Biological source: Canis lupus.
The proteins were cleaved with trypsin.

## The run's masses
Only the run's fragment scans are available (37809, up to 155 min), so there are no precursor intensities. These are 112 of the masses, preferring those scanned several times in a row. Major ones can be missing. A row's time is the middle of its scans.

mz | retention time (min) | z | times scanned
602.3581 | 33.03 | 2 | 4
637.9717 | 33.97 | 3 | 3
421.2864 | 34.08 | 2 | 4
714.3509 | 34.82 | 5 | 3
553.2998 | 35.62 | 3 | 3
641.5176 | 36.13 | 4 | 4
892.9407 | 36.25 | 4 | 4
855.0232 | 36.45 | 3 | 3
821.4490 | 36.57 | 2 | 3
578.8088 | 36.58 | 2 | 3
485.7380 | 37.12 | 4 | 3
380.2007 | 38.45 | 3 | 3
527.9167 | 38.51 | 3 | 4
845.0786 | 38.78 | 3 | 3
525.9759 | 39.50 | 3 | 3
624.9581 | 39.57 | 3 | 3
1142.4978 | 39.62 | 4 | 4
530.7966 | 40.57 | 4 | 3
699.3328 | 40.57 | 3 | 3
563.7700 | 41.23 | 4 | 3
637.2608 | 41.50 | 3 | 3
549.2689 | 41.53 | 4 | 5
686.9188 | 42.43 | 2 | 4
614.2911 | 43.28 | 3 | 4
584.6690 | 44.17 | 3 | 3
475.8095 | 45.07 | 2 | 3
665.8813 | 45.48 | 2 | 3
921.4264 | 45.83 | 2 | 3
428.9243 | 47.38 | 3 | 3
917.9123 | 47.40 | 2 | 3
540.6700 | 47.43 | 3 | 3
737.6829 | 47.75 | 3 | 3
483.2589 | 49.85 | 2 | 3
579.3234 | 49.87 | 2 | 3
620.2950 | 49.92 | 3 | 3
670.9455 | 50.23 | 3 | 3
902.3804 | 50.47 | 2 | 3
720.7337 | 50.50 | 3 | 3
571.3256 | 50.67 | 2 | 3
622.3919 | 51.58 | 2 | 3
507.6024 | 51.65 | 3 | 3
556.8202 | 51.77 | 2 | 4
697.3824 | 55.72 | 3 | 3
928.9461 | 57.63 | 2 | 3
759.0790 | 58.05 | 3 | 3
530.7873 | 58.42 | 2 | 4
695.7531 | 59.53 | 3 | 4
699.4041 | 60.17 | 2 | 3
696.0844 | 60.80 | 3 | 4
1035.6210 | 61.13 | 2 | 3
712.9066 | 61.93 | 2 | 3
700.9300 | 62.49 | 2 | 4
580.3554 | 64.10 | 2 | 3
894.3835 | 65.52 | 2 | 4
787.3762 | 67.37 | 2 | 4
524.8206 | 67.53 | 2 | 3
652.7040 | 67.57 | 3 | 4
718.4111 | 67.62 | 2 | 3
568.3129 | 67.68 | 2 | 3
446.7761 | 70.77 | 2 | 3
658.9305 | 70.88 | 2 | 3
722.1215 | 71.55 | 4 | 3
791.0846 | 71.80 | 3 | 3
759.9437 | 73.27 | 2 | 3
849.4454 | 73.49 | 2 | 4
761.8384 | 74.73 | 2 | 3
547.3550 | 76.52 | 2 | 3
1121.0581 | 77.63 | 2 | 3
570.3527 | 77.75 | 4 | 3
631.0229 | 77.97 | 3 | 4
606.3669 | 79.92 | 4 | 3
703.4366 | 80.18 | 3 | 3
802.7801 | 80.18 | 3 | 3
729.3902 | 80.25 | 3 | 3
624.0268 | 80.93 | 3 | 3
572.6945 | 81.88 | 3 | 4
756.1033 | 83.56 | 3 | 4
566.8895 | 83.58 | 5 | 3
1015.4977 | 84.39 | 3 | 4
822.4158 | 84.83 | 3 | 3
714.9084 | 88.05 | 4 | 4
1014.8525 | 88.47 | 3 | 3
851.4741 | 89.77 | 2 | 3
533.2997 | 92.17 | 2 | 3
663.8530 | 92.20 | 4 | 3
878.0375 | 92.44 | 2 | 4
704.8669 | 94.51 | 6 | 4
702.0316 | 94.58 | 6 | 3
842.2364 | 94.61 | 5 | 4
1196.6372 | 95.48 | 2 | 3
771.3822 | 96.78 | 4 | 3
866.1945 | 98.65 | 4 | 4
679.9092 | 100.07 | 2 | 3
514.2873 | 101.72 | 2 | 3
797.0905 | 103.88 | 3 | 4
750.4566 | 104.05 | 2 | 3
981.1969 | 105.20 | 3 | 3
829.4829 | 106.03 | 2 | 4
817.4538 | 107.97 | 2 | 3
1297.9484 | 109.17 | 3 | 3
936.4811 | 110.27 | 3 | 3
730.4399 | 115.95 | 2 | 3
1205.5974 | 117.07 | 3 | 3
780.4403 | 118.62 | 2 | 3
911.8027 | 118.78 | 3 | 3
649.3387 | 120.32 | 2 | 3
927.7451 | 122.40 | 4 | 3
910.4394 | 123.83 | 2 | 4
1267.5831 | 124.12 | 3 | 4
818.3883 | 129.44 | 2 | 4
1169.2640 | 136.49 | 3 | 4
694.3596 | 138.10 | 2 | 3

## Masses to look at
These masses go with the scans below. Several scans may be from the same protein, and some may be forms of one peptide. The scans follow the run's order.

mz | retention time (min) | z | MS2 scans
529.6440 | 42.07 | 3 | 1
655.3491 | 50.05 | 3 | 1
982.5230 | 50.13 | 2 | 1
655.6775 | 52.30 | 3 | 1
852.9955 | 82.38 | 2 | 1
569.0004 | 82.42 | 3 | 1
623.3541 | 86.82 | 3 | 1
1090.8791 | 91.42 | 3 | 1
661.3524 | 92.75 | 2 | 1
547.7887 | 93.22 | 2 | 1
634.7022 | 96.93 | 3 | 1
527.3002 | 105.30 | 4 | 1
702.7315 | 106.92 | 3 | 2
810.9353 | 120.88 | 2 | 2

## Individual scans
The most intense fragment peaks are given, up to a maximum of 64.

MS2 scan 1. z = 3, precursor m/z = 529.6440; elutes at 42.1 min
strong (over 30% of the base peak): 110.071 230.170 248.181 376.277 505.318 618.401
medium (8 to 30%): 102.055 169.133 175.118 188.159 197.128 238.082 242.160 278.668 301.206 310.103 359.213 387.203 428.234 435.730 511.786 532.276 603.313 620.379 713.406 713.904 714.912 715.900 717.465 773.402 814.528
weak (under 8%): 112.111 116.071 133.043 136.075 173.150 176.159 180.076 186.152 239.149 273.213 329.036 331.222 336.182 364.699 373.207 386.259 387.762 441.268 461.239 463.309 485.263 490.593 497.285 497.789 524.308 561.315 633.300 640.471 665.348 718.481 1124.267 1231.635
Interpretation: no confident match

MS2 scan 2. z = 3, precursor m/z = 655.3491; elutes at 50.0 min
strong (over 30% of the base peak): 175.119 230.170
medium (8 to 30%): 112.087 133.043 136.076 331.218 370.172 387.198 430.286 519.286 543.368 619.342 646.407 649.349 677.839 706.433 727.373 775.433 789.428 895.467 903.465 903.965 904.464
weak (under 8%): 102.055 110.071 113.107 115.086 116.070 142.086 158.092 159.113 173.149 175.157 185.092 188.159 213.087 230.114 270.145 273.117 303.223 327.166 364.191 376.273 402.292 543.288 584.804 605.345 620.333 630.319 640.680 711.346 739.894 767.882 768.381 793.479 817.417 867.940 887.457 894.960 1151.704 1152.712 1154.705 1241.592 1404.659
Interpretation: (+229.16)-TVIYSSSNRPSGVPDR (99%)
Marked peaks: imm(R-NH3) = 112.087; imm(Y) = 136.076; y1-NH3 = 158.092; y1 = 175.119; internal-PS = 185.092; internal-PD = 213.087; whole tag = 230.170; y2-NH3 = 273.117; a1 = 303.223; b1 = 331.218; y7++ = 364.191; y3-NH3 = 370.172; y3 = 387.198; a2 = 402.292; b2 = 430.286; y5 = 543.288; b3 = 543.368; b9++ = 619.342; y6 = 630.319; prec-H2O+++ = 649.349; b4 = 706.433; y13++ = 711.346; y7 = 727.373; b12++ = 739.894; y14++ = 767.882; y14++ M+1 = 768.381; b13++ = 789.428; y15++ = 817.417; b15++ = 895.467; y12-NH3 = 1241.592; y13-NH3 = 1404.659

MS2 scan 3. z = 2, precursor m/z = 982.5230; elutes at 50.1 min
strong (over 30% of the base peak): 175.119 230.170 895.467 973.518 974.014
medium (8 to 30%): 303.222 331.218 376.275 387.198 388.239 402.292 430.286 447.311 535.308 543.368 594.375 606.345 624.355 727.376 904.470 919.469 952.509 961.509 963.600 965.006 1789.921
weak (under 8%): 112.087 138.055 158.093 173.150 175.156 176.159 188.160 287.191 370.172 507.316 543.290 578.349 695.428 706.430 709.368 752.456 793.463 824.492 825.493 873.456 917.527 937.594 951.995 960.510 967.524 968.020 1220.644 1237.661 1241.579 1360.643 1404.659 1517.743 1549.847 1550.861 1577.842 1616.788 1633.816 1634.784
The same neutral mass as scan 2, at another charge and at about the same time. The peaks in common include scan 2's b2, b3, b4, b15++, y1, y3, y5 and y7.
Interpretation: (+229.16)-TVIYSSSNRPSGVPDR (99%)
Marked peaks: imm(R-NH3) = 112.087; y1-NH3 = 158.093; y1 = 175.119; whole tag = 230.170; a1 = 303.222; b1 = 331.218; y3-NH3 = 370.172; y3 = 387.198; a2 = 402.292; b2 = 430.286; y5 = 543.290; b3 = 543.368; b4 = 706.430; y7-H2O = 709.368; y7 = 727.376; b5 = 793.463; b15++ = 895.467; b7 = 967.524; prec-H2O++ = 973.518; prec-NH3++ = 974.014; b9-NH3 = 1220.644; b9 = 1237.661; y12-NH3 = 1241.579; y13-NH3 = 1404.659; y14-NH3 = 1517.743; a13 = 1549.847; a13 M+1 = 1550.861; b13 = 1577.842; y15-NH3 = 1616.788; y15 = 1633.816; b15 = 1789.921

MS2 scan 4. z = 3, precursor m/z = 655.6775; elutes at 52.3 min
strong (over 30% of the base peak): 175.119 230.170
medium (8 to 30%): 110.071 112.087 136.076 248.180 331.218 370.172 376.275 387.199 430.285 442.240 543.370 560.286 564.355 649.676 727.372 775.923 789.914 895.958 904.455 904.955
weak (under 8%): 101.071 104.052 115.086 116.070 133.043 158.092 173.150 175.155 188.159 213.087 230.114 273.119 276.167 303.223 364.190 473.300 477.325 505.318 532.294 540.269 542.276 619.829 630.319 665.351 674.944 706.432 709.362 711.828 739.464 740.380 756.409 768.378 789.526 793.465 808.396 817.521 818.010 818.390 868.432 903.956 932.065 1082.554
Compared with scan 3, the neutral mass is about 0.98 Da heavier. The peaks in common include scan 3's b1, b2, b3, b4, b5, y1, y3 and y7. Shifted by that mass, divided by the ion's charge: that scan's b15++ to 895.958.
Interpretation: (+229.16)-TVIYSSSN(+0.98)RPSGVPDR (99%)
Marked peaks: imm(R-NH3) = 112.087; imm(Y) = 136.076; y1-NH3 = 158.092; y1 = 175.119; internal-PD = 213.087; whole tag = 230.170; y2-NH3 = 273.119; a1 = 303.223; b1 = 331.218; y7++ = 364.190; y3-NH3 = 370.172; y3 = 387.199; b2 = 430.285; y8++ = 442.240; b3 = 543.370; b9++ = 619.829; y6 = 630.319; prec-H2O+++ = 649.676; b4 = 706.432; y7-H2O = 709.362; y13++ = 711.828; y7 = 727.372; b12++ = 740.380; y14++ = 768.378; b13++ = 789.914; b5 = 793.465; b15++ = 895.958; b8 = 1082.554

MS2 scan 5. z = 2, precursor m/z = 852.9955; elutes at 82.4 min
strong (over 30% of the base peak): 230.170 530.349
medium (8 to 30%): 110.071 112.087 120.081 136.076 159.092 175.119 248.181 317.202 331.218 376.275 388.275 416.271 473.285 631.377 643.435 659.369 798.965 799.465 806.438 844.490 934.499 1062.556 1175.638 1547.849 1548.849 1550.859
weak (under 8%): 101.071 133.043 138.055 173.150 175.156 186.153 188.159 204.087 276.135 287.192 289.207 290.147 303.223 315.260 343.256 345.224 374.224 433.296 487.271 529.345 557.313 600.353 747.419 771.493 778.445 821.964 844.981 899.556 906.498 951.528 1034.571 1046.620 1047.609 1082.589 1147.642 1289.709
Interpretation: (+229.16)-SVGWFQQLPGK(+229.16) (99%)
Marked peaks: imm(Q) = 101.071; imm(F) = 120.081; imm(W) = 159.092; whole tag = 230.170; internal-FQ = 276.135; a1 = 289.207; b1 = 317.202; y1 = 376.275; a2 = 388.275; b2 = 416.271; y2 = 433.296; y3 = 530.349; a4 = 631.377; y4 = 643.435; b4 = 659.369; y5 = 771.493; a5 = 778.445; b5 = 806.438; y6 = 899.556; a6 = 906.498; b6 = 934.499; y7 = 1046.620; b7 = 1062.556; a8 = 1147.642; b8 = 1175.638; y9 = 1289.709

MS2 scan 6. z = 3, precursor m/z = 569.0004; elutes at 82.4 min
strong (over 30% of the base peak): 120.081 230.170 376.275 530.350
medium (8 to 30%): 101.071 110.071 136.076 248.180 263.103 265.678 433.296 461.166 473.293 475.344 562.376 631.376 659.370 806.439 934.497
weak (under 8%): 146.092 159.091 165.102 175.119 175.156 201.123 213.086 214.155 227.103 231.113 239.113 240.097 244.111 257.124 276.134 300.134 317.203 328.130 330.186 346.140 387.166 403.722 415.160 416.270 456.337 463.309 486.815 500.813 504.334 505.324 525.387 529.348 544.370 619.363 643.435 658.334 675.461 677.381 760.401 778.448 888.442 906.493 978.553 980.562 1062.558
The same neutral mass as scan 5, at another charge and at about the same time. Recurring here: scan 5's b4, b5, b6, b7, y1, y2, y3 and y4.
Interpretation: (+229.16)-SVGWFQQLPGK(+229.16) (99%)
Marked peaks: imm(Q) = 101.071; imm(F) = 120.081; imm(W) = 159.091; whole tag = 230.170; internal-QQ = 257.124; y3++ = 265.678; internal-FQ = 276.134; b1 = 317.203; y1 = 376.275; b2 = 416.270; y2 = 433.296; b3 = 473.293; y3 = 530.350; a4 = 631.376; y4 = 643.435; b4 = 659.370; a5 = 778.448; b5 = 806.439; b6 = 934.497; b7 = 1062.558

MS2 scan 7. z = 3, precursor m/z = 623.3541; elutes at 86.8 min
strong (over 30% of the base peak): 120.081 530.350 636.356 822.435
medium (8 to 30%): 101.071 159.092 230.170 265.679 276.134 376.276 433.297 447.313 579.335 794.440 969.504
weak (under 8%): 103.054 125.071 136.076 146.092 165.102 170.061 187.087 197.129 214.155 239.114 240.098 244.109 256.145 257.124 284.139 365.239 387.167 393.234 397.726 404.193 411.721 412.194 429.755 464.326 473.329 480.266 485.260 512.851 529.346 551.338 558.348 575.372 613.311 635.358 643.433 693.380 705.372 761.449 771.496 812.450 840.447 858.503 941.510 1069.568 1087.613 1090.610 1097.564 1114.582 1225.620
Against scan 6, this peptide measures about 163.06 Da heavier. The peaks in common include that scan's y1, y2, y3, y3++ and y4. Shifted by that mass: scan 6's b1 to 480.266 (b2 here), b2 to 579.335 (b3 here), b3 to 636.356 (b4 here), b4 to 822.435 (b5 here), b5 to 969.504 (b6 here).
Interpretation: (+229.16)-YSVGWFQQLPGK(+229.16) (99%)
Marked peaks: imm(Q) = 101.071; imm(F) = 120.081; imm(Y) = 136.076; imm(W) = 159.092; whole tag = 230.170; internal-GW = 244.109; internal-QQ = 257.124; y3++ = 265.679; internal-FQ = 276.134; a1 = 365.239; y1 = 376.276; b1 = 393.234; internal-FQQ = 404.193; y2 = 433.297; b2 = 480.266; y3 = 530.350; a3 = 551.338; b3 = 579.335; b4 = 636.356; y4 = 643.433; y5 = 771.496; a5 = 794.440; b5 = 822.435; a6 = 941.510; b6 = 969.504; a7 = 1069.568; b7 = 1097.564; b8 = 1225.620

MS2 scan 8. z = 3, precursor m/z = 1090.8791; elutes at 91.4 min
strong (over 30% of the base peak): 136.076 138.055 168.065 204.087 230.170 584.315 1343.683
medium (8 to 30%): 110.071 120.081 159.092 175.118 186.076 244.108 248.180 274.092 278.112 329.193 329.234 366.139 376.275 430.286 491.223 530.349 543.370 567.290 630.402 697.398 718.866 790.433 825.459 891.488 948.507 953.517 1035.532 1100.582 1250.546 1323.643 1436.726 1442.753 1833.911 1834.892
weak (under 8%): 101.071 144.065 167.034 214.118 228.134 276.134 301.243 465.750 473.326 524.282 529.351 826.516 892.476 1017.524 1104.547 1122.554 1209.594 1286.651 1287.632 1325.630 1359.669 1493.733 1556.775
Interpretation: (+229.16)-VTISC(+57.02)TGSSSNIGGYNVGWFQQLPGTGPR at M+1 (98%)
Marked peaks: imm(Q) = 101.071; imm(F) = 120.081; imm(Y) = 136.076; imm(W) = 159.092; y1 = 175.118; internal-NV = 214.118; internal-NI = 228.134; whole tag = 230.170; internal-GW = 244.108; internal-FQ = 276.134; internal-YN = 278.112; a1 = 301.243; y3 = 329.193; b1 = 329.234; b2 = 430.286; b3 = 543.370; y6-NH3 = 567.290; y6 = 584.315; b4 = 630.402; y7 = 697.398; b5 = 790.433; y8 = 825.459; b6 = 891.488; b7 = 948.507; y9 = 953.517; b8-H2O = 1017.524; b8 = 1035.532; y10 = 1100.582; b9-H2O = 1104.547; b9 = 1122.554; b10 = 1209.594; y11 = 1286.651; b11 = 1323.643; y12 = 1343.683; b12 = 1436.726; y13 = 1442.753; b13 = 1493.733; y17 = 1833.911

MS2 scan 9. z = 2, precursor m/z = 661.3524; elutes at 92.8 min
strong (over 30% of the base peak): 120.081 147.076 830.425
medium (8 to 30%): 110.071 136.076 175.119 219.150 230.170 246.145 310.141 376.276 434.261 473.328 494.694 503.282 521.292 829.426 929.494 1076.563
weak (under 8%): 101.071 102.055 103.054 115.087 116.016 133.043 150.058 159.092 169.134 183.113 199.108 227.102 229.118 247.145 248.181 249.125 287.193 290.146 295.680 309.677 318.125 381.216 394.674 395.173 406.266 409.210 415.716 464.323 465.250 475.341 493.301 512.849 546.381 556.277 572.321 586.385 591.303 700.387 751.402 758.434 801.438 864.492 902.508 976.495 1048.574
Interpretation: (+229.16)-GFSPPDVFVQ (99%)
Marked peaks: imm(Q) = 101.071; imm(F) = 120.081; y1 = 147.076; internal-VF-CO = 219.150; y2-NH3 = 229.118; whole tag = 230.170; y2 = 246.145; internal-VF = 247.145; b1 = 287.193; internal-PPD = 310.141; a2 = 406.266; internal-PPDV = 409.210; b2 = 434.261; a3 = 493.301; b3-H2O = 503.282; b3 = 521.292; internal-PPDVF = 556.277; b6 = 830.425; b7 = 929.494; a8 = 1048.574; b8 = 1076.563

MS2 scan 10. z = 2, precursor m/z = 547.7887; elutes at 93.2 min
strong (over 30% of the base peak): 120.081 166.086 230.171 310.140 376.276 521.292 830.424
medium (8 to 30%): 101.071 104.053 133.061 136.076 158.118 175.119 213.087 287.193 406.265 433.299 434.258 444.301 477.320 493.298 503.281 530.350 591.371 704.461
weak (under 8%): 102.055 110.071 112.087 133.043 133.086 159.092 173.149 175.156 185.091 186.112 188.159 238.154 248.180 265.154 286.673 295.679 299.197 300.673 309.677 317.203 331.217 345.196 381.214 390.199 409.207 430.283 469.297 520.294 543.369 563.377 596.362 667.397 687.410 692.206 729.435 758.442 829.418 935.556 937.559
Against scan 9, this peptide measures about 227.13 Da lighter. Recurring here: that scan's b1, b2, b3 and b6.
Interpretation: (+229.16)-GFSPPDVF (95%)
Marked peaks: imm(F) = 120.081; y1 = 166.086; internal-SP = 185.091; internal-PD = 213.087; whole tag = 230.171; y2 = 265.154; b1 = 287.193; internal-PPD = 310.140; a2 = 406.265; internal-PPDV = 409.207; b2 = 434.258; a3 = 493.298; b3-H2O = 503.281; b3 = 521.292; b6 = 830.424

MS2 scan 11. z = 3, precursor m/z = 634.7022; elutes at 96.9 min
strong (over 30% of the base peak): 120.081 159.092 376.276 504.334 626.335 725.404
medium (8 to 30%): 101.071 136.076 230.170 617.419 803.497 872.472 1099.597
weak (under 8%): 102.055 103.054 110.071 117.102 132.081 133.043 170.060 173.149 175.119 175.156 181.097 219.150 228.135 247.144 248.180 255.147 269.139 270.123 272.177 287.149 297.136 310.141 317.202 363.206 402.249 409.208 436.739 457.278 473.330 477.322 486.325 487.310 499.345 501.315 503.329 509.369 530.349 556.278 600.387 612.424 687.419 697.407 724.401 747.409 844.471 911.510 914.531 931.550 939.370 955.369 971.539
Interpretation: (+229.16)-SPPDVFVQWLQK(+229.16) (99%)
Marked peaks: imm(Q) = 101.071; imm(F) = 120.081; imm(W) = 159.092; internal-VF-CO = 219.150; internal-VQ = 228.135; whole tag = 230.170; internal-VF = 247.144; internal-PPD = 310.141; b1 = 317.202; y1 = 376.276; y4++ = 402.249; internal-PPDV = 409.208; y2-H2O = 486.325; y2-NH3 = 487.310; y2 = 504.334; internal-PPDVF = 556.278; y3-NH3 = 600.387; y3 = 617.419; b4 = 626.335; a5 = 697.407; b5 = 725.404; y4 = 803.497; a6 = 844.471; b6 = 872.472; y5-NH3 = 914.531; y5 = 931.550; b7 = 971.539; b8 = 1099.597

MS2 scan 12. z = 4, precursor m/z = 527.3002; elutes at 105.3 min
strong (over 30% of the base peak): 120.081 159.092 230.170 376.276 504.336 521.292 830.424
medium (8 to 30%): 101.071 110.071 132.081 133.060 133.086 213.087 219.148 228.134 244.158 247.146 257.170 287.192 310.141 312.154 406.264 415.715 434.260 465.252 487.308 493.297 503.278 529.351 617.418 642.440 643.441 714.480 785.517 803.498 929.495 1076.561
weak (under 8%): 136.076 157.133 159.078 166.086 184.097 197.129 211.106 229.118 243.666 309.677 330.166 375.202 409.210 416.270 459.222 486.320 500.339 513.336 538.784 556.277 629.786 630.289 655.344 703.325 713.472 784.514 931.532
Relative to scan 11, the neutral mass is about 204.09 Da heavier. Shared peaks include scan 11's y1, y2, y3 and y4. Shifted by that mass: that scan's b1 to 521.292 (b3 here), b4 to 830.424 (b6 here), b5 to 929.495 (b7 here), b6 to 1076.561 (b8 here).
Interpretation: (+229.16)-GFSPPDVFVQWLQK(+229.16) (99%)
Marked peaks: imm(Q) = 101.071; imm(F) = 120.081; imm(W) = 159.092; internal-PD = 213.087; internal-VF-CO = 219.148; internal-VQ = 228.134; whole tag = 230.170; y2-NH3++ = 244.158; internal-VF = 247.146; b1 = 287.192; internal-PPD = 310.141; internal-PDV = 312.154; internal-FVQ = 375.202; y1 = 376.276; a2 = 406.264; internal-PPDV = 409.210; b2 = 434.260; internal-PDVF = 459.222; y2-H2O = 486.320; y2-NH3 = 487.308; a3 = 493.297; b3-H2O = 503.278; y2 = 504.336; b3 = 521.292; internal-PPDVF = 556.277; y3 = 617.418; internal-PPDVFV = 655.344; y4 = 803.498; b6 = 830.424; b7 = 929.495; b8 = 1076.561

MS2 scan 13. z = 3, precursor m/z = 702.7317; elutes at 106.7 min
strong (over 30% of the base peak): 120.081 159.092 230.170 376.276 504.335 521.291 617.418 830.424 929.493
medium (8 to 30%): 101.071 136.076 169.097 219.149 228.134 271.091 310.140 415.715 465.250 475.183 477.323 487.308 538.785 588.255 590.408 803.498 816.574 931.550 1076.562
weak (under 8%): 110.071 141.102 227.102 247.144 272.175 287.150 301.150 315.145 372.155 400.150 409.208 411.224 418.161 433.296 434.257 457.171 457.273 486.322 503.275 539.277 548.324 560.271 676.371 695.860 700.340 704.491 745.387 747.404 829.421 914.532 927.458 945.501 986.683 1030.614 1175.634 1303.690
Same neutral mass as scan 12, in a different charge state. Shared peaks include scan 12's b3, b6, b7, b8, y1, y2, y3 and y4.
Interpretation: (+229.16)-GFSPPDVFVQWLQK(+229.16) (99%)
Marked peaks: imm(Q) = 101.071; imm(F) = 120.081; imm(W) = 159.092; internal-VF-CO = 219.149; internal-VQ = 228.134; whole tag = 230.170; internal-VF = 247.144; internal-QW-CO = 287.150; internal-PPD = 310.140; internal-QW = 315.145; y1 = 376.276; internal-PPDV = 409.208; b2 = 434.257; y2-H2O = 486.322; y2-NH3 = 487.308; y2 = 504.335; b3 = 521.291; y3 = 617.418; y4 = 803.498; b6 = 830.424; y5-NH3 = 914.532; b7 = 929.493; y5 = 931.550; b8 = 1076.562; b9 = 1175.634; b10 = 1303.690

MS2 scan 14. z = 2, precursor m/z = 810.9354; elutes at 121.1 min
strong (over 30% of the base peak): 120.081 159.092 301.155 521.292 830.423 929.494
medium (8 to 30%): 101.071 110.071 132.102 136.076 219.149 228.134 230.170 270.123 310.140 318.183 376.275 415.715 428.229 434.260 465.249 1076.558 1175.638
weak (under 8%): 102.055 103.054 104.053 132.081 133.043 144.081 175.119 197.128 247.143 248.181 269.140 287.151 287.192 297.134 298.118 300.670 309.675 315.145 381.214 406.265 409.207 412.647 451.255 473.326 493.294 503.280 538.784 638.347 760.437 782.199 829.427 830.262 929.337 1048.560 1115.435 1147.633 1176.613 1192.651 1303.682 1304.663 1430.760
Against scan 9, this peptide measures about 299.17 Da heavier. The peaks in common include scan 9's b1, b2, b3, b6, b7 and b8.
Interpretation: (+229.16)-GFSPPDVFVQWL (99%)
Marked peaks: imm(Q) = 101.071; imm(F) = 120.081; y1 = 132.102; imm(W) = 159.092; internal-VF-CO = 219.149; internal-VQ = 228.134; whole tag = 230.170; internal-VF = 247.143; internal-QW-CO = 287.151; b1 = 287.192; internal-PPD = 310.140; internal-QW = 315.145; y2 = 318.183; a2 = 406.265; internal-PPDV = 409.207; y3-H2O = 428.229; b2 = 434.260; a3 = 493.294; b3-H2O = 503.280; b3 = 521.292; b6 = 830.423; b7 = 929.494; a8 = 1048.560; b8 = 1076.558; a9 = 1147.633; b9 = 1175.638; b10 = 1303.682

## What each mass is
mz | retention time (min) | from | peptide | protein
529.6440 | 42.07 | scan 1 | not assigned | -
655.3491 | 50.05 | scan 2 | (+229.16)-TVIYSSSNRPSGVPDR | Ig-like domain-containing protein (A0A8C0TT50)
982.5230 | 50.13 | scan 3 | (+229.16)-TVIYSSSNRPSGVPDR | Ig-like domain-containing protein (A0A8C0TT50)
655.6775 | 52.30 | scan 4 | (+229.16)-TVIYSSSN(+0.98)RPSGVPDR | Ig-like domain-containing protein (A0A8C0TT50)
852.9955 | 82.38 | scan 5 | (+229.16)-SVGWFQQLPGK(+229.16) | Ig-like domain-containing protein (A0A8C0TT50)
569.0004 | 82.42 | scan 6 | (+229.16)-SVGWFQQLPGK(+229.16) | Ig-like domain-containing protein (A0A8C0TT50)
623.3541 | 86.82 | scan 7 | (+229.16)-YSVGWFQQLPGK(+229.16) | Ig-like domain-containing protein (A0A8C0TT50)
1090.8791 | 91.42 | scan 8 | (+229.16)-VTISC(+57.02)TGSSSNIGGYNVGWFQQLPGTGPR at M+1 | a variant or close relative of Ig-like domain-containing protein (A0A8C0TT50)
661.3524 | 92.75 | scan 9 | (+229.16)-GFSPPDVFVQ | Ig-like domain-containing protein (A0A8C0Q5S7)
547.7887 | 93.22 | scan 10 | (+229.16)-GFSPPDVF | Ig-like domain-containing protein (A0A8C0Q5S7)
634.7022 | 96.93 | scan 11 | (+229.16)-SPPDVFVQWLQK(+229.16) | Ig-like domain-containing protein (A0A8C0Q5S7)
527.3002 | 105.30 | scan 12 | (+229.16)-GFSPPDVFVQWLQK(+229.16) | Ig-like domain-containing protein (A0A8C0Q5S7)
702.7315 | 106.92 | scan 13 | (+229.16)-GFSPPDVFVQWLQK(+229.16) | Ig-like domain-containing protein (A0A8C0Q5S7)
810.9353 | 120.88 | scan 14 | (+229.16)-GFSPPDVFVQWL | Ig-like domain-containing protein (A0A8C0Q5S7)

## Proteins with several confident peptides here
- Scans 2, 3, 4, 5, 6, 7 and 8: 4 peptides of Ig-like domain-containing protein (A0A8C0TT50) or of its close relatives.
- Scans 9, 10, 11, 12, 13 and 14: 5 peptides of Ig-like domain-containing protein (A0A8C0Q5S7). These scans cover residues 333-346 of its 485 residues.